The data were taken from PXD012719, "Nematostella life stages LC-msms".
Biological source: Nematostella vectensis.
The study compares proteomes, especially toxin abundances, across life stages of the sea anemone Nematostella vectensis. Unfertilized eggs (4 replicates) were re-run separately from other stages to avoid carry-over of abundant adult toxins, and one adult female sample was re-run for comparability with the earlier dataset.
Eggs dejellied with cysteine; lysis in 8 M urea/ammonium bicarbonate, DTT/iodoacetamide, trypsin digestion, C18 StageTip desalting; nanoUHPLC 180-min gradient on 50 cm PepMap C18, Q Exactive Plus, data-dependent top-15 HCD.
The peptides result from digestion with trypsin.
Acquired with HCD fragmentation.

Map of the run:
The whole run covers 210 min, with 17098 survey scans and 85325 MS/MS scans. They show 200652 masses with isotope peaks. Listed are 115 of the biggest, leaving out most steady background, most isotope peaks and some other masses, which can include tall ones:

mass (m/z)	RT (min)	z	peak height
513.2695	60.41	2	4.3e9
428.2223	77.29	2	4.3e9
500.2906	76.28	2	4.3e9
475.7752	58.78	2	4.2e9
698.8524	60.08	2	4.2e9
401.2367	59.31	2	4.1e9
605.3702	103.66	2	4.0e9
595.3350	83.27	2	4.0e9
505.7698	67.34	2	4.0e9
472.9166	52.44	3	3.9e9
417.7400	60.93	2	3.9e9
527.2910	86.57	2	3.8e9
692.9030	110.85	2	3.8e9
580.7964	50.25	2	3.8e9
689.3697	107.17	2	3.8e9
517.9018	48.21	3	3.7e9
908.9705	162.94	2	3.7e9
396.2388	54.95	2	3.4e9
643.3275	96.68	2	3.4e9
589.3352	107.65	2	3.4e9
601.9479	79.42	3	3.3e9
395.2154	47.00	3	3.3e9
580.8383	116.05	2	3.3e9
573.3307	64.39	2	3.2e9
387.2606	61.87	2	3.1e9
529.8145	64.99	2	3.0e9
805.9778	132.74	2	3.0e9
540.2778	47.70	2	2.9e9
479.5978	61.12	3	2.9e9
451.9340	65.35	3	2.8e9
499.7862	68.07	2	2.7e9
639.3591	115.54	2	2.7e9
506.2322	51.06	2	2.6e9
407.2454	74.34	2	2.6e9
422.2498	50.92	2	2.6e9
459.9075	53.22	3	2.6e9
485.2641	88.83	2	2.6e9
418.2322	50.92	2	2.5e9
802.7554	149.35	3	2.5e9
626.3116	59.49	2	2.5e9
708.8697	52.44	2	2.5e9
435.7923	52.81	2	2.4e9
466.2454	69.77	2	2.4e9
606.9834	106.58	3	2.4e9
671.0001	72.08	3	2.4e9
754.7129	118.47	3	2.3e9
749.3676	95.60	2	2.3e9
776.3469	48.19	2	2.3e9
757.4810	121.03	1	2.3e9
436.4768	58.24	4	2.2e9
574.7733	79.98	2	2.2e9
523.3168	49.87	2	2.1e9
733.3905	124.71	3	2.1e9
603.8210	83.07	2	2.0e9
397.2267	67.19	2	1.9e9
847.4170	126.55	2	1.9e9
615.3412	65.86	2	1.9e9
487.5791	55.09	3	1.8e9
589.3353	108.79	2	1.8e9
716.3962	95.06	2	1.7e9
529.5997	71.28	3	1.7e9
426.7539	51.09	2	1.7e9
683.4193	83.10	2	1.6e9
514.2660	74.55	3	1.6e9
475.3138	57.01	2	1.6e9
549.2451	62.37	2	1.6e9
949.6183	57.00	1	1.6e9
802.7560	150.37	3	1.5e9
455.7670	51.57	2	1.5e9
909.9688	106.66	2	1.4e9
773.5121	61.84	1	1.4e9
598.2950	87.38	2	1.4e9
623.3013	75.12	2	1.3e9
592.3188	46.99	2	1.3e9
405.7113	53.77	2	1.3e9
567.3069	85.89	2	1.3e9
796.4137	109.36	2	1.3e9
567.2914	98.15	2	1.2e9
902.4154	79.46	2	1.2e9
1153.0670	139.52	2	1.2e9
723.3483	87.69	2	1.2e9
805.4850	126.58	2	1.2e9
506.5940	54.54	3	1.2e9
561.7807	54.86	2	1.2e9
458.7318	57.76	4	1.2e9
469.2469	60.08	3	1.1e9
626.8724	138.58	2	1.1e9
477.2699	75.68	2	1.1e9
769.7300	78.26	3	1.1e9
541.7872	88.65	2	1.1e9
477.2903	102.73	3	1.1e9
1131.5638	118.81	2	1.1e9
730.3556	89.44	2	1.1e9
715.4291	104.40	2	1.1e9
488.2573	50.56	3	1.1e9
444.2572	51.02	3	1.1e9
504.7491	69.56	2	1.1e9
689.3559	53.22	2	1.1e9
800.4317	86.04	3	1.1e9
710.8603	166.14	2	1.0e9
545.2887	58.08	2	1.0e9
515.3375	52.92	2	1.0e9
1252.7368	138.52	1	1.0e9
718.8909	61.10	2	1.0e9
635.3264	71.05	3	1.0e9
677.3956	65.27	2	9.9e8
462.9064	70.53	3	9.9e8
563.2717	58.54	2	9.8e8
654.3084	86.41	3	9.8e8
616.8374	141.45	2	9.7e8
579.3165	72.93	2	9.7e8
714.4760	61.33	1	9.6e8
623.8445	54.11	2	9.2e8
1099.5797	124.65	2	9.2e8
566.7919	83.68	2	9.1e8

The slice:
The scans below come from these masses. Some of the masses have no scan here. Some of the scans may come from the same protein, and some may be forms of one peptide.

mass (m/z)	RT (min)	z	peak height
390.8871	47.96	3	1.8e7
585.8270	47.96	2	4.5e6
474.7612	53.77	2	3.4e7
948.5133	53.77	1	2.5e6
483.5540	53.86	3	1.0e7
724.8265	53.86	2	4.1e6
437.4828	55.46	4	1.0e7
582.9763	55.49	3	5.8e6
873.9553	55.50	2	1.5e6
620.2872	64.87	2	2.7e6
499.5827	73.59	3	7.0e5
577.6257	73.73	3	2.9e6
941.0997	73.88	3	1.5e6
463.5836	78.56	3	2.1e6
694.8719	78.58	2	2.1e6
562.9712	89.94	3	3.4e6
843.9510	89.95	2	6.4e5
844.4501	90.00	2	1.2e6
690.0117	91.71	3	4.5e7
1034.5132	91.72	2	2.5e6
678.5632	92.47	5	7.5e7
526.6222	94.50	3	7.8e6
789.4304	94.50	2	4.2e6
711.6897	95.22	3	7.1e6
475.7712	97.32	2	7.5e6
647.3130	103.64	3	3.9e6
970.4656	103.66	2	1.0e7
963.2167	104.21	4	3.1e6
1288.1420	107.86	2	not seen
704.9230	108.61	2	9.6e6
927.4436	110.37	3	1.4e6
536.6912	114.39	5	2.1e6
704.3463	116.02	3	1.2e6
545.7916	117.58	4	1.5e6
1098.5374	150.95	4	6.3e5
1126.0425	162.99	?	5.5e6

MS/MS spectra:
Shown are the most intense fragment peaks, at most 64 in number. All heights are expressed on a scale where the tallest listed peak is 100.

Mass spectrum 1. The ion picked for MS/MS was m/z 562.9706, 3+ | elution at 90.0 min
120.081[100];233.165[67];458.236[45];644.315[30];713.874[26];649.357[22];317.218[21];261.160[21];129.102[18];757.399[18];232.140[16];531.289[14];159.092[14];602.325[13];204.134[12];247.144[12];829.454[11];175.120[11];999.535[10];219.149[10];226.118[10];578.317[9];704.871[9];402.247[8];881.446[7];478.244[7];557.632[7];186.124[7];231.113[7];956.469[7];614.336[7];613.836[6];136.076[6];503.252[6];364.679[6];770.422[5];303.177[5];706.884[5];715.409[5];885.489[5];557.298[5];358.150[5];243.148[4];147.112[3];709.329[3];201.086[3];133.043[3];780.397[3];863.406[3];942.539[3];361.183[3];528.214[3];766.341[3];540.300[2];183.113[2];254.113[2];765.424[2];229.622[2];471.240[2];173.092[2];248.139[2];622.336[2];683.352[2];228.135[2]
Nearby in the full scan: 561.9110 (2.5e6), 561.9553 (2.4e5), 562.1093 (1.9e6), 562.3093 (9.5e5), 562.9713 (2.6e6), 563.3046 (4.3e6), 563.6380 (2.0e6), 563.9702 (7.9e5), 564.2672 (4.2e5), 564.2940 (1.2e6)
Candidate sequences:
- FLEAAGVNKLWPEGR (firm, 99%)
Protein: Three-domain arginine kinase (I0FXI8)
Identified fragments: [(120.08, "Imm-F"), (159.09, "Imm-W"), (173.09, "int. EA-CO"), (175.12, "y_1"), (201.09, "int. EA"), (228.14, "int. AGV"), (229.62, "y_4^2"), (232.14, "y_2"), (233.17, "a_2"), (243.15, "b_2-H2O"), (261.16, "b_2"), (361.18, "y_3"), (458.24, "y_4"), (557.30, "p-NH3^3"), (557.63, "p-NH3^3 M+1"), (578.32, "y_10^2"), (613.84, "y_11^2"), (614.34, "y_11^2 M+1"), (644.32, "y_5"), (649.36, "y_12^2"), (704.87, "y_13-H2O^2"), (713.87, "y_13^2"), (757.40, "y_6"), (770.42, "y_14^2"), (885.49, "y_7"), (999.54, "y_8")]

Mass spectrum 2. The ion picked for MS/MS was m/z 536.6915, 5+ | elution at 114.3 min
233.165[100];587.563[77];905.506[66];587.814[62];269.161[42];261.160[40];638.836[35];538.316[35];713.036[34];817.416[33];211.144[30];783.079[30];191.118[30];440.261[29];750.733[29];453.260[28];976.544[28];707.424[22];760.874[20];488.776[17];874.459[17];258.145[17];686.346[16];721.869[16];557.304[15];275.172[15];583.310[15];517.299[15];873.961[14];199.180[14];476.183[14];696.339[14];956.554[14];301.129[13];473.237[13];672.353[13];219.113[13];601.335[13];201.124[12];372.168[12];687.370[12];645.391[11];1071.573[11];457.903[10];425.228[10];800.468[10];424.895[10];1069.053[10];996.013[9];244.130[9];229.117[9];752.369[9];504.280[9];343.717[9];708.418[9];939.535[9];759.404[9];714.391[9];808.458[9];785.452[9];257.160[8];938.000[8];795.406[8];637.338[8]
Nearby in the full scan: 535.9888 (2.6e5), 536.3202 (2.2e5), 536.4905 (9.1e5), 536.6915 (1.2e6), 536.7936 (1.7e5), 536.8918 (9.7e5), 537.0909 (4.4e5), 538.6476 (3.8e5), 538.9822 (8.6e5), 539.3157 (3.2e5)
Candidate sequences:
- LFAPLFDKIIEDYHAPYKLEQK selected as M+1 (firm, 99%)
Protein: Three-domain arginine kinase (I0FXI8)
Identified fragments: [(191.12, "int. FA-CO"), (211.14, "int. PL"), (219.11, "int. FA"), (233.17, "a_2"), (244.13, "int. DK"), (257.16, "y_2-H2O"), (258.15, "y_2-NH3"), (261.16, "b_2"), (275.17, "y_2"), (301.13, "int. YH"), (372.17, "int. YHA"), (453.26, "y_7^2"), (473.24, "int. PLFD"), (488.78, "y_8^2"), (504.28, "int. LFDK"), (517.30, "y_4"), (557.30, "y_9^2"), (601.34, "int. PLFDK"), (638.84, "y_10^2"), (645.39, "y_5"), (713.04, "y_17^3"), (750.73, "y_18^3"), (752.37, "y_12-NH3^2"), (759.40, "int. PYKLEQ"), (760.87, "y_12^2"), (783.08, "y_19^3"), (808.46, "y_6"), (817.42, "y_13^2"), (873.96, "y_14^2"), (874.46, "y_14^2 M+1"), (905.51, "y_7"), (938.00, "y_15^2"), (976.54, "y_8"), (1069.05, "y_17^2")]

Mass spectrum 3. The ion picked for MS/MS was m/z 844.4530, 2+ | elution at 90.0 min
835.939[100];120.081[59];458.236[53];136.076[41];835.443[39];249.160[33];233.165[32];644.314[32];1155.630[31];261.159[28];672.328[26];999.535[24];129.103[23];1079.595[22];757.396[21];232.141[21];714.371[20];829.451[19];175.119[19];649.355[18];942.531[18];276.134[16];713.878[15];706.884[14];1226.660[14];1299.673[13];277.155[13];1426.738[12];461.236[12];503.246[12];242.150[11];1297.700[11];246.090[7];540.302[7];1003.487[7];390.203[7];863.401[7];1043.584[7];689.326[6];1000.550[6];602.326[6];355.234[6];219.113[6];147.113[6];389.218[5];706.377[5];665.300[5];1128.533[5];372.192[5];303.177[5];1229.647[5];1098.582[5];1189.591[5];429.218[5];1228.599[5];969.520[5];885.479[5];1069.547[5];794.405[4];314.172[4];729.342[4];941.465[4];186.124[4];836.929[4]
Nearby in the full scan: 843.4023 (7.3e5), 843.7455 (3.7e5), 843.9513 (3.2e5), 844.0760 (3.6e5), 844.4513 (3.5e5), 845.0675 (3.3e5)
Candidate sequences:
- FLEAAGVNKLWPEGR selected as M+1 (firm, 99%)
Protein: Three-domain arginine kinase (I0FXI8)
Identified fragments: [(120.08, "Imm-F"), (175.12, "y_1"), (232.14, "y_2"), (233.17, "a_2"), (261.16, "b_2"), (314.17, "int. LEA"), (372.19, "b_3-H2O"), (390.20, "b_3"), (458.24, "y_4"), (461.24, "b_4"), (644.31, "y_5"), (649.36, "y_12^2"), (713.88, "y_13^2"), (757.40, "y_6"), (835.44, "p-NH3^2"), (835.94, "p-NH3^2 M+1"), (999.54, "y_8"), (1043.58, "b_10"), (1155.63, "y_10"), (1226.66, "y_11"), (1297.70, "y_12"), (1426.74, "y_13")]

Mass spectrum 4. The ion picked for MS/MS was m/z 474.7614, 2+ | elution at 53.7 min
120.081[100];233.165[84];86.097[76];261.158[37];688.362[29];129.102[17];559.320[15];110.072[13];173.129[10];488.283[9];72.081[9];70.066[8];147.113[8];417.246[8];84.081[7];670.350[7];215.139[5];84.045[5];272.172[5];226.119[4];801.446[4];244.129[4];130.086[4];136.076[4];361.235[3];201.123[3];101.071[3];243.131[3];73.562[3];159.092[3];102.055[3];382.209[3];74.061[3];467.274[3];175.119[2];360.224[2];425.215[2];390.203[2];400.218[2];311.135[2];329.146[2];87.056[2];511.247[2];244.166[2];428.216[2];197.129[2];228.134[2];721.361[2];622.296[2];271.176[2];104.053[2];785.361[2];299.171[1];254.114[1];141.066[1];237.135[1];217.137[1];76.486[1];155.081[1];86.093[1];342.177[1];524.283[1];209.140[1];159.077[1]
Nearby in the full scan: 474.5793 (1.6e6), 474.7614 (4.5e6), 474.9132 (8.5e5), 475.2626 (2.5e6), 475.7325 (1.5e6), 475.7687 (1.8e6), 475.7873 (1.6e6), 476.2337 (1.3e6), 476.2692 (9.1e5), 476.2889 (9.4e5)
Candidate sequences:
- FLEAAGVNK (firm, 99%)
Protein: Three-domain arginine kinase (I0FXI8)
Identified fragments: [(72.08, "Imm-V"), (84.05, "Imm-E-H2O"), (84.08, "Imm-K-NH3"), (86.10, "Imm-L/I"), (87.06, "Imm-N"), (102.06, "Imm-E"), (120.08, "Imm-F"), (129.10, "y_1-H2O"), (130.09, "y_1-NH3"), (147.11, "y_1"), (228.13, "int. AGV"), (233.17, "a_2"), (244.13, "y_2-NH3"), (261.16, "b_2"), (299.17, "int. AAGV"), (329.15, "int. EAAG"), (342.18, "int. AGVN"), (360.22, "y_3"), (390.20, "b_3"), (400.22, "y_4-NH3"), (417.25, "y_4"), (488.28, "y_5"), (559.32, "y_6"), (670.35, "b_7-H2O"), (688.36, "b_7"), (801.45, "y_8")]

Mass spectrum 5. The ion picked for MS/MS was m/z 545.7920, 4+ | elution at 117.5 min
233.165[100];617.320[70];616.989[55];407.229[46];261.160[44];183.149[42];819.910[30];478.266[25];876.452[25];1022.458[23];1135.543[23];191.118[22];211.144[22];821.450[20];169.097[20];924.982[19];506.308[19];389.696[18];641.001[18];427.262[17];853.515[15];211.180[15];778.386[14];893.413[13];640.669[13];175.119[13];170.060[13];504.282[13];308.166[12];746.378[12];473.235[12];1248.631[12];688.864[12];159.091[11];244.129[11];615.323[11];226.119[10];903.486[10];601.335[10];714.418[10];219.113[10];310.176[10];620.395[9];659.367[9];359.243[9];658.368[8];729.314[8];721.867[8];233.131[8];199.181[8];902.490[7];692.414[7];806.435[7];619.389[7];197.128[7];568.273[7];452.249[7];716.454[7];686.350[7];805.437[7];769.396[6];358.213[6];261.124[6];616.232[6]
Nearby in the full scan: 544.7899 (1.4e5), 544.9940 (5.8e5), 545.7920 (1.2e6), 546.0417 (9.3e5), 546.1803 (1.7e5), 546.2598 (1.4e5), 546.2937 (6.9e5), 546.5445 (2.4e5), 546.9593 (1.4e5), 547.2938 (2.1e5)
Candidate sequences:
- LFAPLFDKIIEDYHAPYK (firm, 99%)
Protein: Three-domain arginine kinase (I0FXI8)
Identified fragments: [(169.10, "int. AP"), (183.15, "int. PL-CO"), (191.12, "int. FA-CO"), (211.14, "int. PL"), (219.11, "int. FA"), (233.17, "a_2"), (244.13, "int. DK"), (261.12, "int. PY"), (261.16, "b_2"), (308.17, "y_5^2"), (310.18, "y_2"), (358.21, "int. PLF"), (389.70, "y_6^2"), (407.23, "y_3"), (478.27, "y_4"), (504.28, "int. LFDK"), (568.27, "y_9^2"), (601.34, "int. PLFDK"), (615.32, "y_5"), (616.99, "y_15^3"), (617.32, "y_15^3 M+1"), (640.67, "y_16^3"), (641.00, "y_16^3 M+1"), (688.86, "y_11^2"), (714.42, "int. PLFDKI"), (746.38, "y_12^2"), (778.39, "y_6"), (819.91, "y_13^2"), (876.45, "y_14^2"), (893.41, "y_7"), (924.98, "y_15^2"), (1022.46, "y_8"), (1135.54, "y_9"), (1248.63, "y_10")]

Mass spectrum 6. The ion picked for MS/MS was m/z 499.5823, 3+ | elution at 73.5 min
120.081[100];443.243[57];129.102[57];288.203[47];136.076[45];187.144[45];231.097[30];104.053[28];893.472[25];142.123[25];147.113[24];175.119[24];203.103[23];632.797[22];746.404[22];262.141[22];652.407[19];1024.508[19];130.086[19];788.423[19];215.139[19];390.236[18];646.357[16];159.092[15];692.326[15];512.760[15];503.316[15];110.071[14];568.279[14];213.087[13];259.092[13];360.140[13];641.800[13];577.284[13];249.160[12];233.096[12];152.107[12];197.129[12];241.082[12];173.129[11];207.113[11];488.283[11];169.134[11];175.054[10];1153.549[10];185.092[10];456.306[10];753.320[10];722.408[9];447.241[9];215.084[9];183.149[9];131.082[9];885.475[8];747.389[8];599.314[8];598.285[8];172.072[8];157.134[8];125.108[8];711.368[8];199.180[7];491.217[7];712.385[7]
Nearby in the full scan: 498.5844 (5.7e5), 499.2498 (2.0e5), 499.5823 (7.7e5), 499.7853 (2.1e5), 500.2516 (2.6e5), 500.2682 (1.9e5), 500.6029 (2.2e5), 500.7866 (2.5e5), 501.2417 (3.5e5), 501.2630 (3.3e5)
Candidate sequences:
- LTEEMFNELKDK (firm, 99%)
Protein: Three-domain arginine kinase (I0FXI8)
Identified fragments: [(104.05, "Imm-M"), (120.08, "Imm-F"), (129.10, "y_1-H2O"), (130.09, "y_1-NH3"), (147.11, "y_1"), (187.14, "a_2"), (197.13, "b_2-H2O"), (203.10, "int. TE-CO"), (213.09, "int. TE-H2O"), (215.14, "b_2"), (231.10, "int. TE"), (241.08, "int. EE-H2O"), (259.09, "int. EE"), (262.14, "y_2"), (360.14, "int. TEE"), (390.24, "y_3"), (447.24, "y_7^2"), (503.32, "y_4"), (512.76, "y_8^2"), (568.28, "y_9-H2O^2"), (577.28, "y_9^2"), (632.80, "y_10-H2O^2"), (641.80, "y_10^2"), (692.33, "y_11^2"), (746.40, "y_6"), (893.47, "y_7"), (1024.51, "y_8"), (1153.55, "y_9")]

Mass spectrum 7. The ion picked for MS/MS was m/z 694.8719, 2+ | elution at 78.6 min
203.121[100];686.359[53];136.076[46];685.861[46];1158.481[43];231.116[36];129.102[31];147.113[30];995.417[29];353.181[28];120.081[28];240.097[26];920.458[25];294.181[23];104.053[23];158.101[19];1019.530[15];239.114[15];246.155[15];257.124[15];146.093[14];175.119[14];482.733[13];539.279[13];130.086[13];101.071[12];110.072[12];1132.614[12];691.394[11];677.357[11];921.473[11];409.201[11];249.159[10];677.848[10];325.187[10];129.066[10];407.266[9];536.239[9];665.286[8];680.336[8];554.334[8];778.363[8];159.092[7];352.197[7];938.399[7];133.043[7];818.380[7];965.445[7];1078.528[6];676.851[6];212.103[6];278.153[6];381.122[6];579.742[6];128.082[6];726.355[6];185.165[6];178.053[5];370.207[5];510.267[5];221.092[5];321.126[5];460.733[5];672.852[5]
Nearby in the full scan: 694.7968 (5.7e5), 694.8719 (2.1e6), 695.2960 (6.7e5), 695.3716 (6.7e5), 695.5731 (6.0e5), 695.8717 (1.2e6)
Candidate sequences:
- QQLVNDHFLFK (firm, 99%)
Protein: Three-domain arginine kinase (I0FXI8)
Identified fragments: [(101.07, "a_1"), (110.07, "Imm-H"), (120.08, "Imm-F"), (129.10, "y_1-H2O"), (130.09, "y_1-NH3"), (147.11, "y_1"), (239.11, "b_2-H2O"), (240.10, "b_2-NH3"), (257.12, "b_2"), (294.18, "y_2"), (352.20, "b_3-H2O"), (353.18, "b_3-NH3"), (370.21, "b_3"), (407.27, "y_3"), (409.20, "b_7-H2O^2"), (460.73, "y_7^2"), (482.73, "b_8-H2O^2"), (510.27, "y_8^2"), (539.28, "b_9-H2O^2"), (554.33, "y_4"), (680.34, "b_6-H2O"), (685.86, "p-H2O^2"), (686.36, "p-NH3^2"), (691.39, "y_5"), (818.38, "b_7-NH3"), (920.46, "y_7"), (965.45, "b_8-NH3"), (1019.53, "y_8"), (1078.53, "b_9-NH3"), (1132.61, "y_9")]
Probably mixed in: MVYGC(cam)LEEEMK, 2+, precursor 694.80. Ions: b_2 231.12, y_2 278.15, y_4 536.24, y_6 778.36, y_7 938.40, y_8 995.42, y_9 1158.48

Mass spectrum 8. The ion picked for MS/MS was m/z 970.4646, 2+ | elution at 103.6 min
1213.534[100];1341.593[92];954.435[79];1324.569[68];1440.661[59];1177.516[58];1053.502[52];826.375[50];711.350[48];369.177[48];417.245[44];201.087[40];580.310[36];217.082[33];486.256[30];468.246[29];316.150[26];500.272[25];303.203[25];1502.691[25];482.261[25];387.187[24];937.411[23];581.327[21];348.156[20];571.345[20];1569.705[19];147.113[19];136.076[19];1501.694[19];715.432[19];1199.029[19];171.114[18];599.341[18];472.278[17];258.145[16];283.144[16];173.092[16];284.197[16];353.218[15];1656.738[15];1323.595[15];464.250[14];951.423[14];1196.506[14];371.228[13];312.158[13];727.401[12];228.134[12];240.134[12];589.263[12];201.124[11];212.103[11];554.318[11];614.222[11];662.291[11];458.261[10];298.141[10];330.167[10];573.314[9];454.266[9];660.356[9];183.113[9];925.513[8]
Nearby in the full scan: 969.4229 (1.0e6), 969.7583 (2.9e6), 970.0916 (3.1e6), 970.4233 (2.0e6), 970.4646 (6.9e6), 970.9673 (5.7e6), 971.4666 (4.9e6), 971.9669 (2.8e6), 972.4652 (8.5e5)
Candidate sequences:
- LGLSEVQC(cam)VQDMYNGVK (firm, 99%)
Protein: Three-domain arginine kinase (I0FXI8)
Identified fragments: [(136.08, "Imm-Y"), (147.11, "y_1"), (171.11, "b_2"), (183.11, "int. LS-H2O"), (201.12, "int. LS"), (217.08, "int. SE"), (228.13, "int. VQ"), (240.13, "int. GLS-H2O"), (258.15, "int. GLS"), (284.20, "b_3"), (298.14, "int. SEV-H2O"), (303.20, "y_3"), (312.16, "int. LSE-H2O"), (316.15, "int. SEV"), (330.17, "int. LSE"), (353.22, "b_4-H2O"), (371.23, "b_4"), (387.19, "int. GLSE"), (417.25, "y_4"), (472.28, "a_5"), (482.26, "b_5-H2O"), (500.27, "b_5"), (571.35, "a_6"), (580.31, "y_5"), (581.33, "b_6-H2O"), (599.34, "b_6"), (662.29, "y_11-H2O^2"), (711.35, "y_6"), (727.40, "b_7"), (826.38, "y_7"), (937.41, "y_8-NH3"), (954.44, "y_8"), (1053.50, "y_9"), (1196.51, "y_10-NH3"), (1213.53, "y_10"), (1324.57, "y_11-NH3"), (1341.59, "y_11"), (1440.66, "y_12"), (1569.71, "y_13"), (1656.74, "y_14")]

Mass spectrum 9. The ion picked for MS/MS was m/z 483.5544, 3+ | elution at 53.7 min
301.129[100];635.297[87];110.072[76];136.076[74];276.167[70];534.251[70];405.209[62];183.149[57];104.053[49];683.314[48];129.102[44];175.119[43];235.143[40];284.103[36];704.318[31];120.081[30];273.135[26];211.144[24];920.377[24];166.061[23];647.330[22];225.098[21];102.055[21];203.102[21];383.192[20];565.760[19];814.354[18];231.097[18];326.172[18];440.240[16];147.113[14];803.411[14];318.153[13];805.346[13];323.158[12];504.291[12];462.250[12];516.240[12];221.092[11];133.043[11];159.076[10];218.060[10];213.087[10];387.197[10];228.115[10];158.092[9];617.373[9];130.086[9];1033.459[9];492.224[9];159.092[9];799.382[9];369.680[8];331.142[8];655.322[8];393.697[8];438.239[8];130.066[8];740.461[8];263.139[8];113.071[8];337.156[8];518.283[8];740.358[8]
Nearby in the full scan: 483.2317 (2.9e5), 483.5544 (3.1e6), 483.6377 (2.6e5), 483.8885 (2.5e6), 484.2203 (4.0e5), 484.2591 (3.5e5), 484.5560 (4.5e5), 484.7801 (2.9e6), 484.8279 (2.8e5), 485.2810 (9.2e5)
Candidate sequences:
- YHPLDGMTEETR (firm, 99%)
Protein: Three-domain arginine kinase (I0FXI8)
Identified fragments: [(102.06, "Imm-E"), (104.05, "Imm-M"), (110.07, "Imm-H"), (136.08, "Imm-Y"), (158.09, "y_1-NH3"), (175.12, "y_1"), (183.15, "int. PL-CO"), (203.10, "int. TE-CO"), (211.14, "int. PL"), (213.09, "int. TE-H2O"), (231.10, "int. TE"), (273.14, "a_2"), (276.17, "y_2"), (301.13, "b_2"), (318.15, "y_5^2"), (326.17, "int. PLD"), (383.19, "int. PLDG"), (387.20, "y_3-H2O"), (405.21, "y_3"), (516.24, "y_4-H2O"), (534.25, "y_4"), (565.76, "y_10-H2O^2"), (635.30, "y_5"), (655.32, "a_6"), (683.31, "b_6"), (805.35, "y_7-H2O"), (814.35, "b_7"), (920.38, "y_8-H2O"), (1033.46, "y_9-H2O")]

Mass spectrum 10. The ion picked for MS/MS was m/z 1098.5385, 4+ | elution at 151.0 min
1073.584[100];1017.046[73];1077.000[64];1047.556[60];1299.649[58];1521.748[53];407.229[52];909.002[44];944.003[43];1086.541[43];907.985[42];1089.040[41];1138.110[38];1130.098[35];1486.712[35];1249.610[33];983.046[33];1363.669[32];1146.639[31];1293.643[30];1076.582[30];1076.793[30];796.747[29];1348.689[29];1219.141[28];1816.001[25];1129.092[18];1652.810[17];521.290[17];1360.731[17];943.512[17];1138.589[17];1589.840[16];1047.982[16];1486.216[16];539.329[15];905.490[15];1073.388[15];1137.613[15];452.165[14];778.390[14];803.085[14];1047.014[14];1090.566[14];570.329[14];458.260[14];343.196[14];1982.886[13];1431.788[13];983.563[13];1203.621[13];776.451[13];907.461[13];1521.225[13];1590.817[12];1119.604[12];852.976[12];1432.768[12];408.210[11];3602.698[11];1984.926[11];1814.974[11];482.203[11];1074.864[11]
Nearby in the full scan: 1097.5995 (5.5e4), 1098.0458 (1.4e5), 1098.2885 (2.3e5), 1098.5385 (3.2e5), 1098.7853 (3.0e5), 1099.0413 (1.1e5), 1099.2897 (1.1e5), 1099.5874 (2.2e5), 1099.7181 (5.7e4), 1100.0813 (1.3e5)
Candidate sequences:
- SGVVNLDSGTGVYVADEEC(cam)YQLFAPLLDKIIEDYHAPYK selected as M+2 (good, 85%)
- anything else (speculative, 15%)
Protein: Three-domain arginine kinase (I0FXI8)
Identified fragments: [(343.20, "b_4"), (407.23, "y_3"), (570.33, "b_6"), (778.39, "y_6"), (907.99, "y_15^2"), (943.51, "y_16^2"), (1017.05, "y_17^2"), (1073.58, "y_18^2"), (1086.54, "b_12"), (1129.09, "y_19-NH3^2"), (1137.61, "y_19^2"), (1138.11, "y_19^2 M+1"), (1219.14, "y_20^2"), (1249.61, "b_13"), (1348.69, "b_14"), (1363.67, "y_22^2"), (1521.23, "y_25^2"), (1814.97, "y_15")]

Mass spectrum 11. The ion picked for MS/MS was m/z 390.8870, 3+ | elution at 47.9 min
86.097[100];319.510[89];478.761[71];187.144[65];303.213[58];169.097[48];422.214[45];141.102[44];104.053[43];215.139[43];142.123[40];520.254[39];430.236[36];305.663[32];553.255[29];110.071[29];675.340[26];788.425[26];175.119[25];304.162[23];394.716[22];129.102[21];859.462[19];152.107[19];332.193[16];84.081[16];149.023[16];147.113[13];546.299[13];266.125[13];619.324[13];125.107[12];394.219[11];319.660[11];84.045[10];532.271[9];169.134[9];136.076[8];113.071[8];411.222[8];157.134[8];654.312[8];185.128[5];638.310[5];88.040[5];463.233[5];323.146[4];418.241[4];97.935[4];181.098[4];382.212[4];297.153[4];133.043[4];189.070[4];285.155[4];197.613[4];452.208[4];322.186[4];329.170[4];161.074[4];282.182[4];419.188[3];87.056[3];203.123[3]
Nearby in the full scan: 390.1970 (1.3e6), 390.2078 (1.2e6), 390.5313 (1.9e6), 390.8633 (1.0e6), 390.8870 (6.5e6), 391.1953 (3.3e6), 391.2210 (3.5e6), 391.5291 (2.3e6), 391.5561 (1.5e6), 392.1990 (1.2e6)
Candidate sequences:
- LTPALEQDKR (firm, 99%)
Protein: Three-domain arginine kinase (I0FXI8)
Identified fragments: [(84.05, "Imm-E-H2O"), (84.08, "Imm-K-NH3"), (86.10, "Imm-L/I"), (88.04, "Imm-D"), (141.10, "int. PA-CO"), (157.13, "int. AL-CO"), (169.10, "int. PA"), (175.12, "y_1"), (185.13, "int. AL"), (187.14, "a_2"), (215.14, "b_2"), (282.18, "int. PAL"), (303.21, "y_2"), (319.51, "y_8^3"), (329.17, "y_5-H2O^2"), (394.72, "y_6^2"), (411.22, "int. PALE"), (418.24, "y_3"), (430.24, "y_7^2"), (478.76, "y_8^2"), (546.30, "y_4"), (654.31, "int. PALEQD"), (675.34, "y_5"), (788.43, "y_6"), (859.46, "y_7")]

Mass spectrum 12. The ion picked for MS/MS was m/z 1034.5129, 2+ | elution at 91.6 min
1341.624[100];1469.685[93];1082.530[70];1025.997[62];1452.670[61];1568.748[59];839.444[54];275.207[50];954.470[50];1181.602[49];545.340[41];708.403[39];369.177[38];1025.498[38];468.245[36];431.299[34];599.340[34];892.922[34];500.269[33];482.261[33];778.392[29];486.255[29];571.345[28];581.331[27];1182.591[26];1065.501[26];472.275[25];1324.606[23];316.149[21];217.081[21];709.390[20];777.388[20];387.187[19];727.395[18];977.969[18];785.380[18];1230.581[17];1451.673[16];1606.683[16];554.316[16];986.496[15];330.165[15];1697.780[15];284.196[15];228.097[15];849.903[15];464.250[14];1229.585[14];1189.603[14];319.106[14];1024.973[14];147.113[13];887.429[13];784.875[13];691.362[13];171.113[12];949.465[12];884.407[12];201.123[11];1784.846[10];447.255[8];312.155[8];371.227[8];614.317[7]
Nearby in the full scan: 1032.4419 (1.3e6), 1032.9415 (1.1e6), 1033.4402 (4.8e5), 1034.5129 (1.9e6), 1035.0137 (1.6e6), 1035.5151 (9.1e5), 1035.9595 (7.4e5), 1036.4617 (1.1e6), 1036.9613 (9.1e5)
Relative to scan 8, the neutral mass is about 128.10 Da heavier. Shared peaks include scan 8's b_2, b_3, b_4, b_5, b_6, b_7 and y_1. Moved by the same mass: scan 8's y_3 to 431.30 (y_4 here), y_4 to 545.34 (y_5 here), y_5 to 708.40 (y_6 here), y_6 to 839.44 (y_7 here), y_7 to 954.47 (y_8 here).
Candidate sequences:
- LGLSEVQC(cam)VQDMYNGVKK (firm, 99%)
Protein: Three-domain arginine kinase (I0FXI8)
Identified fragments: [(147.11, "y_1"), (171.11, "b_2"), (201.12, "int. LS"), (217.08, "int. SE"), (275.21, "y_2"), (284.20, "b_3"), (312.16, "int. LSE-H2O"), (316.15, "int. SEV"), (330.17, "int. LSE"), (371.23, "b_4"), (387.19, "int. GLSE"), (431.30, "y_4"), (472.28, "a_5"), (482.26, "b_5-H2O"), (500.27, "b_5"), (545.34, "y_5"), (571.35, "a_6"), (581.33, "b_6-H2O"), (599.34, "b_6"), (708.40, "y_6"), (709.39, "b_7-H2O"), (727.40, "b_7"), (784.88, "y_13^2"), (785.38, "y_13^2 M+1"), (839.44, "y_7"), (884.41, "y_15-NH3^2"), (887.43, "b_8"), (892.92, "y_15^2"), (949.47, "y_16^2"), (954.47, "y_8"), (977.97, "y_17^2"), (986.50, "b_9"), (1025.50, "p-H2O^2"), (1026.00, "p-NH3^2"), (1065.50, "y_9-NH3"), (1082.53, "y_9"), (1181.60, "y_10"), (1229.59, "b_11"), (1230.58, "b_11 M+1"), (1324.61, "y_11-NH3"), (1341.62, "y_11"), (1451.67, "y_12-H2O"), (1452.67, "y_12-NH3"), (1469.69, "y_12"), (1568.75, "y_13"), (1697.78, "y_14"), (1784.85, "y_15")]

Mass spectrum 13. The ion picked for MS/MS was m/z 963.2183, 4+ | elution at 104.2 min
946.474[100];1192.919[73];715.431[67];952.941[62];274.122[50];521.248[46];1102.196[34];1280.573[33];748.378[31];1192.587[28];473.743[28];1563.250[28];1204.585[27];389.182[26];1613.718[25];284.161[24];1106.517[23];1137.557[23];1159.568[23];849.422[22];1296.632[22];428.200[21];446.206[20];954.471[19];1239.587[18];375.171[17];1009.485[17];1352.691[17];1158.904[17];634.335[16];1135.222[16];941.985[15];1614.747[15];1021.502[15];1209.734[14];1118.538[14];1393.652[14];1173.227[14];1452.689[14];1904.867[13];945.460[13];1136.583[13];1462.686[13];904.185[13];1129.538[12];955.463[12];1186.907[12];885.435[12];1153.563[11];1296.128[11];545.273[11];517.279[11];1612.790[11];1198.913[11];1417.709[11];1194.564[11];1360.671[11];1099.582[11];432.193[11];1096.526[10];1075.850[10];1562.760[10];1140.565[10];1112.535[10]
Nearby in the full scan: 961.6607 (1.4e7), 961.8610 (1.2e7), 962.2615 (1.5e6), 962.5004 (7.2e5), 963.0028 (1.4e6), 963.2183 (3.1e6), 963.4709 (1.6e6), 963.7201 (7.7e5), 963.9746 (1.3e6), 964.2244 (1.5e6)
Candidate sequences:
- LC(cam)TAVNELDNKLGFQQLPGHGYLSSC(cam)PTNLGTGMR selected as M+1 (tentative, 50%)
- LC(cam)TAVNELDN(deam)KLGFQQLPGHGYLSSC(cam)PTNLGTGMR (speculative, 20%)
- LC(cam)TAVN(deam)ELDNKLGFQQLPGHGYLSSC(cam)PTNLGTGMR (speculative, 15%)
- anything else (speculative, 15%)
Protein: Three-domain arginine kinase (I0FXI8)
Identified fragments (top candidate): [(274.12, "b_2"), (375.17, "b_3"), (428.20, "b_4-H2O"), (432.19, "int. C(cam)TAV"), (446.21, "b_4"), (473.74, "y_9^2"), (517.28, "a_5"), (521.25, "y_5"), (545.27, "b_5"), (634.34, "y_6"), (748.38, "y_7"), (849.42, "y_8"), (946.47, "y_9"), (952.94, "y_18^2"), (1009.49, "y_19^2"), (1102.20, "y_30^3"), (1106.52, "y_10"), (1135.22, "y_31^3"), (1137.56, "y_21^2"), (1158.90, "y_32^3"), (1192.59, "y_33^3"), (1192.92, "y_33^3 M+1"), (1239.59, "y_23^2"), (1280.57, "y_12"), (1296.13, "y_24^2"), (1296.63, "y_24^2 M+1"), (1393.65, "y_13"), (1613.72, "y_15"), (1904.87, "y_18")]

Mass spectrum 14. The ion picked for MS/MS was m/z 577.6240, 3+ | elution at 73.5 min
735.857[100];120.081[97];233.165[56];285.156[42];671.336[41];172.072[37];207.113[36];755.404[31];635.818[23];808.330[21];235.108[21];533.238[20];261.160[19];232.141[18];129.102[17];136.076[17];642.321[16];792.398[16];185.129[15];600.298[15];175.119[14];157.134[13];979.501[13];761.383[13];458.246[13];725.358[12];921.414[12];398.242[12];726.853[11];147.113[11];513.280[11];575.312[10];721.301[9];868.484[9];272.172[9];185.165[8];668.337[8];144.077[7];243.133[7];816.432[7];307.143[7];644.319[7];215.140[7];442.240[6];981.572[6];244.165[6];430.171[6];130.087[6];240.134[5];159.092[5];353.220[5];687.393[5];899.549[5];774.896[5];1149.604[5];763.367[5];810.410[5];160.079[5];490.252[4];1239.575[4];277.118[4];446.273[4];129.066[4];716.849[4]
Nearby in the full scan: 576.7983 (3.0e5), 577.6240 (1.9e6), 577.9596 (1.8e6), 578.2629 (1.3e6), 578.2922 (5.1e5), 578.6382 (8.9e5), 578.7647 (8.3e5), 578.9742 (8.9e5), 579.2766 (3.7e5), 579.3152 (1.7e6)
Candidate sequences:
- FLEAAGVNREWPEGR (firm, 99%)
Protein: Three-domain arginine kinase (I0FXI8)
Identified fragments: [(120.08, "Imm-F"), (129.07, "int. AG"), (159.09, "Imm-W"), (175.12, "y_1"), (215.14, "int. LE-CO"), (232.14, "y_2"), (233.17, "a_2"), (243.13, "int. LE"), (261.16, "b_2"), (600.30, "y_10^2"), (635.82, "y_11^2"), (644.32, "y_5"), (671.34, "y_12^2"), (726.85, "y_13-H2O^2"), (735.86, "y_13^2"), (792.40, "y_14^2")]

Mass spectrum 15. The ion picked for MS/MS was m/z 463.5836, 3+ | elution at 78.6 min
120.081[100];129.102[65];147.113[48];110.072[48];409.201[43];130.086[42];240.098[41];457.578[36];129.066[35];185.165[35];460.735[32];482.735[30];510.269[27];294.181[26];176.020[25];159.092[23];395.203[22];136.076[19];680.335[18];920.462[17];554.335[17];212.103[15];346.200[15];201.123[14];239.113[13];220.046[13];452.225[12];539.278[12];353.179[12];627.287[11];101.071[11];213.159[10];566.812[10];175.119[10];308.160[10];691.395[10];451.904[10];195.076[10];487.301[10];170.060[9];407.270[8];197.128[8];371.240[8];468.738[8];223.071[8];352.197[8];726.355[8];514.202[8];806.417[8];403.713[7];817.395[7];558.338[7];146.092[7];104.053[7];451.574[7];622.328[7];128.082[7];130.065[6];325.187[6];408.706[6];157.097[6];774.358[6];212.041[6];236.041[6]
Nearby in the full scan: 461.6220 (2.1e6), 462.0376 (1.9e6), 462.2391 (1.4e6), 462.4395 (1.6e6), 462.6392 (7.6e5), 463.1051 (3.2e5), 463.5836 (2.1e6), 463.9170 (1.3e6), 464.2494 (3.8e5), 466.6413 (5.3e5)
The same neutral mass as scan 7, at another charge and at about the same time. Recurring here: scan 7's y_1, y_2, y_4, y_5, y_7, y_7^2 and y_8^2.
Candidate sequences:
- QQLVNDHFLFK (firm, 99%)
Protein: Three-domain arginine kinase (I0FXI8)
Identified fragments: [(101.07, "a_1"), (110.07, "Imm-H"), (120.08, "Imm-F"), (129.10, "y_1-H2O"), (130.09, "y_1-NH3"), (147.11, "y_1"), (185.17, "int. LV-CO"), (213.16, "int. LV"), (239.11, "b_2-H2O"), (240.10, "b_2-NH3"), (294.18, "y_2"), (346.20, "y_5^2"), (352.20, "b_3-H2O"), (353.18, "b_3-NH3"), (395.20, "y_6-NH3^2"), (403.71, "y_6^2"), (409.20, "b_7-H2O^2"), (452.23, "y_7-NH3^2"), (457.58, "p-H2O^3"), (460.74, "y_7^2"), (482.74, "b_8-H2O^2"), (510.27, "y_8^2"), (514.20, "int. NDHF"), (539.28, "b_9-H2O^2"), (554.34, "y_4"), (566.81, "y_9^2"), (622.33, "y_10-NH3^2"), (680.34, "b_6-H2O"), (691.40, "y_5"), (806.42, "y_6"), (817.40, "b_7-H2O"), (920.46, "y_7")]

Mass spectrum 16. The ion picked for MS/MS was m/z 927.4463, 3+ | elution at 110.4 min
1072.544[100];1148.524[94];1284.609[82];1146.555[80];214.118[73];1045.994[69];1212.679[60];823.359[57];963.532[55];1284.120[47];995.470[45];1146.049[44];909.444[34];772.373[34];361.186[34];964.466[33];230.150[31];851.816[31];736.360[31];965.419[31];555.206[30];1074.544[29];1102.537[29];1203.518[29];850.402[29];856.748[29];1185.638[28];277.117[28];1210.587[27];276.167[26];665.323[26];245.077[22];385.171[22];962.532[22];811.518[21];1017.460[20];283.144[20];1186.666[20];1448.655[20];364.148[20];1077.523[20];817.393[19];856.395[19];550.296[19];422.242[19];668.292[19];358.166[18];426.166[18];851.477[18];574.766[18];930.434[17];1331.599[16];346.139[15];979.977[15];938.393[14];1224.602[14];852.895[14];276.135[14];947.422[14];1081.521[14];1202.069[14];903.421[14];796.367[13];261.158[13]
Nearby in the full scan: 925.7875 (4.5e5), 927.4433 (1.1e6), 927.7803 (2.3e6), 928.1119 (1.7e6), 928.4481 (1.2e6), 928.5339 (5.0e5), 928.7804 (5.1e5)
Candidate sequences:
- NVFESLTGDLAGKYHPLDGMTEETR (firm, 99%)
Protein: Three-domain arginine kinase (I0FXI8)
Identified fragments: [(214.12, "b_2"), (276.17, "y_2"), (346.14, "int. FES-H2O"), (361.19, "b_3"), (364.15, "int. FES"), (574.77, "y_10^2"), (817.39, "y_14^2"), (823.36, "y_7"), (852.90, "y_15^2"), (909.44, "y_16^2"), (938.39, "y_8"), (995.47, "y_18^2"), (1045.99, "y_19^2"), (1102.54, "y_20^2"), (1146.05, "y_21^2"), (1146.56, "y_21^2 M+1"), (1148.52, "y_10"), (1202.07, "y_22-NH3^2"), (1210.59, "y_22^2"), (1284.12, "y_23^2"), (1448.66, "y_12")]

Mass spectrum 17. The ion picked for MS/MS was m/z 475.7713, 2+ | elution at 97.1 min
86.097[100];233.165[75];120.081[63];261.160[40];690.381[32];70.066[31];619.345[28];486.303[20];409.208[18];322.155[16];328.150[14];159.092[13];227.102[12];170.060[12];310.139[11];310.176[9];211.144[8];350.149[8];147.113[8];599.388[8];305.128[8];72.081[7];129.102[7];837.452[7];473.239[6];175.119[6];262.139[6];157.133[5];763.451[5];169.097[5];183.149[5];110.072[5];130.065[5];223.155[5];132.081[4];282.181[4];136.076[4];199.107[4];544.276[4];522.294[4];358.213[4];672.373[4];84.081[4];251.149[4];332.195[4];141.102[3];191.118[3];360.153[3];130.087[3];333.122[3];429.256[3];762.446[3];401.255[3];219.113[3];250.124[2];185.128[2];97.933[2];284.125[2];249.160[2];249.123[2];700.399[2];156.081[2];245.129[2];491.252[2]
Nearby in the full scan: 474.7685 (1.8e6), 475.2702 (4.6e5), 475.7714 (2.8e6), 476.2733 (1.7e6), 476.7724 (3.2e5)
Candidate sequences:
- LFAPLFDK (firm, 99%)
Protein: Three-domain arginine kinase (I0FXI8)
Identified fragments: [(70.07, "Imm-P"), (84.08, "Imm-K-NH3"), (86.10, "Imm-L/I"), (120.08, "Imm-F"), (129.10, "y_1-H2O"), (130.09, "y_1-NH3"), (141.10, "int. AP-CO"), (147.11, "y_1"), (169.10, "int. AP"), (183.15, "int. PL-CO"), (191.12, "int. FA-CO"), (211.14, "int. PL"), (219.11, "int. FA"), (233.17, "a_2"), (261.16, "b_2"), (262.14, "y_2"), (282.18, "int. APL"), (310.18, "y_5^2"), (332.20, "b_3"), (358.21, "int. PLF"), (409.21, "y_3"), (473.24, "int. PLFD"), (522.29, "y_4"), (619.35, "y_5"), (672.37, "y_6-H2O"), (690.38, "y_6"), (837.45, "y_7")]

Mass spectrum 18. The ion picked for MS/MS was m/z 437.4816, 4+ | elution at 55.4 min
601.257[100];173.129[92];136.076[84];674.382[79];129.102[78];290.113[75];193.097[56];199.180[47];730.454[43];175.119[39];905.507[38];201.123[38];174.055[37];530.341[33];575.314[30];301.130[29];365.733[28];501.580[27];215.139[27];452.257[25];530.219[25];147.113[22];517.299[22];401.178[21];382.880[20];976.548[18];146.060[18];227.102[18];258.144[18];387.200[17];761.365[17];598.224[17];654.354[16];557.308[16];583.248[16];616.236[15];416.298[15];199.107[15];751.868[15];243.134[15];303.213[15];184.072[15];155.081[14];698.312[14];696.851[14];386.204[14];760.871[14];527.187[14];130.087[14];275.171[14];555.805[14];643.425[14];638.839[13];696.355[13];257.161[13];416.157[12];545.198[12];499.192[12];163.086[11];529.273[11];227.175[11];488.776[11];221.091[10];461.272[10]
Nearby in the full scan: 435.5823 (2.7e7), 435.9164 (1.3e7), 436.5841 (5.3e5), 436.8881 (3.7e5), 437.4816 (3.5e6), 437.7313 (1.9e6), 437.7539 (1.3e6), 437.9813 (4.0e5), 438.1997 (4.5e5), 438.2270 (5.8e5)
Candidate sequences:
- IIEDYHAPYKLEQK (firm, 99%)
Protein: Three-domain arginine kinase (I0FXI8)
Identified fragments: [(129.10, "y_1-H2O"), (130.09, "y_1-NH3"), (136.08, "Imm-Y"), (147.11, "y_1"), (199.18, "a_2"), (227.18, "b_2"), (257.16, "y_2-H2O"), (258.14, "y_2-NH3"), (275.17, "y_2"), (386.20, "y_3-H2O"), (416.16, "int. DYH"), (488.78, "y_8^2"), (517.30, "y_4"), (545.20, "int. EDYH"), (557.31, "y_9^2"), (638.84, "y_10^2"), (696.36, "y_11^2"), (696.85, "y_11^2 M+1"), (751.87, "y_12-H2O^2"), (760.87, "y_12^2"), (905.51, "y_7"), (976.55, "y_8")]

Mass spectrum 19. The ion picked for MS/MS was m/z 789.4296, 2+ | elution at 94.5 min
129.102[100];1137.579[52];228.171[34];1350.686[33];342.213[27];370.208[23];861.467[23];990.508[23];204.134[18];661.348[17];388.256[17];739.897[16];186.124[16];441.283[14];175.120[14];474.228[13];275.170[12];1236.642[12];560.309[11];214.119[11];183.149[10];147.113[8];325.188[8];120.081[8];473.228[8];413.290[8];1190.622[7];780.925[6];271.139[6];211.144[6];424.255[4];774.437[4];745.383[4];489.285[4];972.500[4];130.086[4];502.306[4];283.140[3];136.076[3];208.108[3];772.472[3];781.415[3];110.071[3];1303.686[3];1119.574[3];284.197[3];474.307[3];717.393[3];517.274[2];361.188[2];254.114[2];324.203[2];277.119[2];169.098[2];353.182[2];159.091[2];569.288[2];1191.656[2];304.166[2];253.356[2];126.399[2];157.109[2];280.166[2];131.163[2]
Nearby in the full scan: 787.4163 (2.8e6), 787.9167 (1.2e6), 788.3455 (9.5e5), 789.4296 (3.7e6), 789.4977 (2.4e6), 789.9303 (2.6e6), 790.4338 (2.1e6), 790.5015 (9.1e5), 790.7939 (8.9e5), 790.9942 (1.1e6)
Candidate sequences:
- VKNVFESLTGDLAGK (firm, 99%)
Protein: Three-domain arginine kinase (I0FXI8)
Identified fragments: [(120.08, "Imm-F"), (129.10, "y_1-H2O"), (130.09, "y_1-NH3"), (147.11, "y_1"), (186.12, "y_2-H2O"), (204.13, "y_2"), (211.14, "b_2-NH3"), (214.12, "int. NV"), (228.17, "b_2"), (275.17, "y_3"), (277.12, "int. FE"), (324.20, "b_3-H2O"), (325.19, "b_3-NH3"), (342.21, "b_3"), (361.19, "int. NVF"), (388.26, "y_4"), (413.29, "a_4"), (424.26, "b_4-NH3"), (441.28, "b_4"), (489.29, "int. KNVF"), (560.31, "y_6"), (569.29, "y_11^2"), (661.35, "y_7"), (717.39, "b_6"), (739.90, "y_14^2"), (774.44, "y_8"), (780.93, "p-NH3^2"), (861.47, "y_9"), (972.50, "y_10-H2O"), (990.51, "y_10"), (1119.57, "y_11-H2O"), (1137.58, "y_11"), (1236.64, "y_12"), (1303.69, "b_12"), (1350.69, "y_13")]

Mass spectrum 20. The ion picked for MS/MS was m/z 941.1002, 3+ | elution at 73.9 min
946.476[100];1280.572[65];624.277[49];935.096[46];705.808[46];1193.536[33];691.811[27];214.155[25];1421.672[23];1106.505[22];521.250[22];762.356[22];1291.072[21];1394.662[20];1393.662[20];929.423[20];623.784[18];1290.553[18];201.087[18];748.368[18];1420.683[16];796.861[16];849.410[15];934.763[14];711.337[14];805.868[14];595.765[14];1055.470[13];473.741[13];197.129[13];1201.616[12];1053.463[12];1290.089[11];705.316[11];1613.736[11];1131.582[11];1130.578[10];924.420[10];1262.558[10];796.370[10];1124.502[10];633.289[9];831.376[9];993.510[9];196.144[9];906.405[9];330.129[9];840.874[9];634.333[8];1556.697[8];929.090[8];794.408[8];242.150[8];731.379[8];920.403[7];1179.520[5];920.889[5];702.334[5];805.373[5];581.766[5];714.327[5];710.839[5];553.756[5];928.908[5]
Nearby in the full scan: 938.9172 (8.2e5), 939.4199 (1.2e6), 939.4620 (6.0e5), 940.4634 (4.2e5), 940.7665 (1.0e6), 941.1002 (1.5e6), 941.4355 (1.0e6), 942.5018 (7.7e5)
Candidate sequences:
- QLGFQHTEEHGYLSSC(cam)PTNLGTGMR selected as M+1 (good, 95%)
Protein: Three-domain arginine kinase (I0FXI8)
Identified fragments: [(214.16, "a_2"), (242.15, "b_2"), (473.74, "y_9^2"), (521.25, "y_5"), (553.76, "y_10^2"), (595.77, "b_10-NH3^2"), (623.78, "b_11-H2O^2"), (624.28, "b_11-NH3^2"), (634.33, "y_6"), (705.32, "b_12-H2O^2"), (705.81, "b_12-NH3^2"), (714.33, "b_12^2"), (748.37, "y_7"), (762.36, "b_13-NH3^2"), (805.37, "b_14-H2O^2"), (805.87, "b_14-NH3^2"), (924.42, "b_8-NH3"), (928.91, "b_16-H2O^2"), (934.76, "p-H2O^3"), (935.10, "p-NH3^3"), (946.48, "y_9"), (1053.46, "b_9-NH3"), (1055.47, "y_19^2"), (1106.51, "y_10"), (1179.52, "y_21-NH3^2"), (1193.54, "y_11"), (1262.56, "y_12-H2O"), (1280.57, "y_12"), (1393.66, "y_13"), (1394.66, "y_13 M+1"), (1613.74, "y_15")]

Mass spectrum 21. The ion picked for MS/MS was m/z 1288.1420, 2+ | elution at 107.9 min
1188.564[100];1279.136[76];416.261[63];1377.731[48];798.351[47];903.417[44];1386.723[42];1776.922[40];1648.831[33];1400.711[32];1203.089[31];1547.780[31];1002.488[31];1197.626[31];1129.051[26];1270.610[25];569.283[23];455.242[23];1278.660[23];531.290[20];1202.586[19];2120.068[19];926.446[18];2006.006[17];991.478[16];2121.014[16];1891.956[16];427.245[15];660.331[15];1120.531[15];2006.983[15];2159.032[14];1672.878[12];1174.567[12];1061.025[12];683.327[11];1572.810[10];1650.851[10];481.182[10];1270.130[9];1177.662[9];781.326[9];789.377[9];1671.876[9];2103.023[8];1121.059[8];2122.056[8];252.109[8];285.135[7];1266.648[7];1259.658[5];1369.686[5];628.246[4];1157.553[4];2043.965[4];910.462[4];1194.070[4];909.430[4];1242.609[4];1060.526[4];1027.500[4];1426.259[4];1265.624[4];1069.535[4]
Candidate sequences:
- GIFHNNDKTFLVWVNEEDQLR selected as M+1 (firm, 99%)
Protein: Three-domain arginine kinase (I0FXI8)
Identified fragments: [(252.11, "int. HN"), (285.14, "int. FH"), (416.26, "y_3"), (427.25, "a_4"), (455.24, "b_4"), (481.18, "int. HNND"), (531.29, "y_4"), (569.28, "b_5"), (660.33, "y_5"), (683.33, "b_6"), (781.33, "b_7-NH3"), (789.38, "y_6"), (798.35, "b_7"), (903.42, "y_7"), (909.43, "b_8-NH3"), (926.45, "b_8"), (1002.49, "y_8"), (1027.50, "b_9"), (1060.53, "y_17^2"), (1061.03, "y_17^2 M+1"), (1120.53, "y_18-NH3^2"), (1129.05, "y_18^2"), (1157.55, "b_10-NH3"), (1174.57, "b_10"), (1188.56, "y_9"), (1194.07, "y_19-NH3^2"), (1202.59, "y_19^2"), (1203.09, "y_19^2 M+1"), (1270.61, "b_11-NH3"), (1279.14, "p-NH3^2"), (1369.69, "b_12-NH3"), (1386.72, "b_12"), (1400.71, "y_11"), (1547.78, "y_12"), (1572.81, "b_13"), (1648.83, "y_13"), (1671.88, "b_14"), (1672.88, "b_14 M+1"), (1776.92, "y_14"), (1891.96, "y_15"), (2006.01, "y_16"), (2043.97, "b_17"), (2103.02, "y_17-NH3"), (2120.07, "y_17"), (2159.03, "b_18")]

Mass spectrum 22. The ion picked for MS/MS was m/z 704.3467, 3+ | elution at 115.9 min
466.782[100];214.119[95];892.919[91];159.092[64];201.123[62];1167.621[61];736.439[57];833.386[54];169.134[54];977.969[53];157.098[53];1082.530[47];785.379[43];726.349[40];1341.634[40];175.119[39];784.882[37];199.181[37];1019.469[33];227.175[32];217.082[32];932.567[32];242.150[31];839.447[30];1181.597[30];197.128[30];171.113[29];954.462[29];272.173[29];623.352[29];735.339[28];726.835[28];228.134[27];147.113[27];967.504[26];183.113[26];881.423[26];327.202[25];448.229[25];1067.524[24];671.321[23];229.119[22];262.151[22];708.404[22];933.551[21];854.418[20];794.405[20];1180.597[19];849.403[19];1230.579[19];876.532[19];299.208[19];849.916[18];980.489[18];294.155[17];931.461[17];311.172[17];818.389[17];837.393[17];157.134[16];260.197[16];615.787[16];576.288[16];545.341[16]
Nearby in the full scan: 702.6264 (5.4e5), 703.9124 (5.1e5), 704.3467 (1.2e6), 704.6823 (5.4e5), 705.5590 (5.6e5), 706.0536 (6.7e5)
Compared with scan 12, this peptide measures about 43.01 Da heavier. The peaks in common include that scan's y_7, y_8, y_9, y_10, y_11, y_13^2, y_15^2 and y_17^2. Moved by the same mass: that scan's b_2 to 214.12, b_3 to 327.20.
Candidate sequences:
- (carb)-LGLSEVQC(cam)VQDMYNGVKK (good, 85%)
- anything else (speculative, 15%)
Protein: Three-domain arginine kinase (I0FXI8)
Identified fragments: [(147.11, "y_1"), (157.10, "b_1"), (214.12, "b_2"), (299.21, "a_3"), (327.20, "b_3"), (545.34, "y_5"), (671.32, "y_11^2"), (708.40, "y_6"), (726.35, "y_12-H2O^2"), (726.84, "y_12-NH3^2"), (735.34, "y_12^2"), (784.88, "y_13^2"), (785.38, "y_13^2 M+1"), (839.45, "y_7"), (849.40, "y_14^2"), (892.92, "y_15^2"), (954.46, "y_8"), (977.97, "y_17^2"), (1082.53, "y_9"), (1181.60, "y_10"), (1341.63, "y_11")]

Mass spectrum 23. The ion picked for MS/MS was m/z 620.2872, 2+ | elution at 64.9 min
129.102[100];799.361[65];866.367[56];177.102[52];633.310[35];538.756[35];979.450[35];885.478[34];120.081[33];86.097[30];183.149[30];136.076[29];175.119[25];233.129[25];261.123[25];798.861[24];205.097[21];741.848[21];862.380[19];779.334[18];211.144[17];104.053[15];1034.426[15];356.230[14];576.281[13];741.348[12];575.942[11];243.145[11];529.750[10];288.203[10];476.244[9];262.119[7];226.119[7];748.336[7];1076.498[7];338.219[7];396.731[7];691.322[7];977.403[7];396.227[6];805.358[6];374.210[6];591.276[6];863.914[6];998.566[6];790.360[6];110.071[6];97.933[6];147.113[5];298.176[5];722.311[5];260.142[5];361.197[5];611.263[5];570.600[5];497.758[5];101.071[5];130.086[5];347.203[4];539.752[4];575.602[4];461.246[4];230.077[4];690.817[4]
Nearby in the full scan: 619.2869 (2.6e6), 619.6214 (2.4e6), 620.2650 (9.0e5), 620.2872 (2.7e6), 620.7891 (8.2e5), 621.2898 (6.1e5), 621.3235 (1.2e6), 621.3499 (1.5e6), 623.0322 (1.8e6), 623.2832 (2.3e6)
Candidate sequences:
- YPLSGMDEATR (firm, 99%)
Protein: Three-domain arginine kinase (I0FXI8)
Identified fragments: [(86.10, "Imm-L/I"), (104.05, "Imm-M"), (136.08, "Imm-Y"), (175.12, "y_1"), (233.13, "a_2"), (261.12, "b_2"), (298.18, "int. PLS"), (347.20, "y_3"), (374.21, "b_3"), (461.25, "b_4"), (476.24, "y_4"), (529.75, "y_10-H2O^2"), (538.76, "y_10^2"), (591.28, "y_5"), (722.31, "y_6"), (779.33, "y_7"), (866.37, "y_8"), (979.45, "y_9"), (1076.50, "y_10")]

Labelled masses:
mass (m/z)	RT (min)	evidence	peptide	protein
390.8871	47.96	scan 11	LTPALEQDKR	Three-domain arginine kinase (I0FXI8)
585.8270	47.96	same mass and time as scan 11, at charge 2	LTPALEQDKR	Three-domain arginine kinase (I0FXI8)
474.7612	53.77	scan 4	FLEAAGVNK	Three-domain arginine kinase (I0FXI8)
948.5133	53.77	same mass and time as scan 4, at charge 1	FLEAAGVNK	Three-domain arginine kinase (I0FXI8)
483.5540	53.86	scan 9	YHPLDGMTEETR	Three-domain arginine kinase (I0FXI8)
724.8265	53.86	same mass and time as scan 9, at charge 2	YHPLDGMTEETR	Three-domain arginine kinase (I0FXI8)
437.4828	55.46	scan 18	IIEDYHAPYKLEQK	Three-domain arginine kinase (I0FXI8)
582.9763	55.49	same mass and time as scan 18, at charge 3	IIEDYHAPYKLEQK	Three-domain arginine kinase (I0FXI8)
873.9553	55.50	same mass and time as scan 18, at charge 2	IIEDYHAPYKLEQK	Three-domain arginine kinase (I0FXI8)
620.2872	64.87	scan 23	YPLSGMDEATR	Three-domain arginine kinase (I0FXI8)
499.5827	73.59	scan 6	LTEEMFNELKDK	Three-domain arginine kinase (I0FXI8)
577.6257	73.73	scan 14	FLEAAGVNREWPEGR	Three-domain arginine kinase (I0FXI8)
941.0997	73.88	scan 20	QLGFQHTEEHGYLSSC(cam)PTNLGTGMR selected as M+1	Three-domain arginine kinase (I0FXI8)
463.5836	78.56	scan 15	QQLVNDHFLFK	Three-domain arginine kinase (I0FXI8)
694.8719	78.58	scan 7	QQLVNDHFLFK	Three-domain arginine kinase (I0FXI8)
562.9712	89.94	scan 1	FLEAAGVNKLWPEGR	Three-domain arginine kinase (I0FXI8)
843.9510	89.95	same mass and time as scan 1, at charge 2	FLEAAGVNKLWPEGR	Three-domain arginine kinase (I0FXI8)
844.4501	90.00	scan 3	FLEAAGVNKLWPEGR selected as M+1	Three-domain arginine kinase (I0FXI8)
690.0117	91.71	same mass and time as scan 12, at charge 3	LGLSEVQC(cam)VQDMYNGVKK	Three-domain arginine kinase (I0FXI8)
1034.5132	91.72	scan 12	LGLSEVQC(cam)VQDMYNGVKK	Three-domain arginine kinase (I0FXI8)
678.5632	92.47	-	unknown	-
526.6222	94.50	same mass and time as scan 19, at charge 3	VKNVFESLTGDLAGK	Three-domain arginine kinase (I0FXI8)
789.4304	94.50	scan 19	VKNVFESLTGDLAGK	Three-domain arginine kinase (I0FXI8)
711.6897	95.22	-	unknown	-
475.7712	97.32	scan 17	LFAPLFDK	Three-domain arginine kinase (I0FXI8)
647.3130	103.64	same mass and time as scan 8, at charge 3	LGLSEVQC(cam)VQDMYNGVK	Three-domain arginine kinase (I0FXI8)
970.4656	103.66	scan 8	LGLSEVQC(cam)VQDMYNGVK	Three-domain arginine kinase (I0FXI8)
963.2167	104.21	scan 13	LC(cam)TAVNELDNKLGFQQLPGHGYLSSC(cam)PTNLGTGMR selected as M+1 (modification uncertain)	Three-domain arginine kinase (I0FXI8)
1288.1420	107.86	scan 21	GIFHNNDKTFLVWVNEEDQLR selected as M+1	Three-domain arginine kinase (I0FXI8)
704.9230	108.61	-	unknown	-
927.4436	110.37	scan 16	NVFESLTGDLAGKYHPLDGMTEETR	Three-domain arginine kinase (I0FXI8)
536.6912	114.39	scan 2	LFAPLFDKIIEDYHAPYKLEQK selected as M+1	Three-domain arginine kinase (I0FXI8)
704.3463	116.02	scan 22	(carb)-LGLSEVQC(cam)VQDMYNGVKK	Three-domain arginine kinase (I0FXI8)
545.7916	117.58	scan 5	LFAPLFDKIIEDYHAPYK	Three-domain arginine kinase (I0FXI8)
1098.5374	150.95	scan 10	SGVVNLDSGTGVYVADEEC(cam)YQLFAPLLDKIIEDYHAPYK selected as M+2	Three-domain arginine kinase (I0FXI8)
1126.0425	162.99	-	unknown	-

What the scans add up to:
- Scans 1, 2, 3, 4, 5, 6, 7, 8, 9, 10, 11, 12, 13, 14, 15, 16, 17, 18, 19, 20, 21, 22 and 23: 20 peptides of Three-domain arginine kinase (I0FXI8). These scans cover residues 76-114, 156-165, 188-198, 214-249, 266-300, 353-370, 403-414, 449-470, 524-561, 566-580 and 628-652 of its 1081 residues.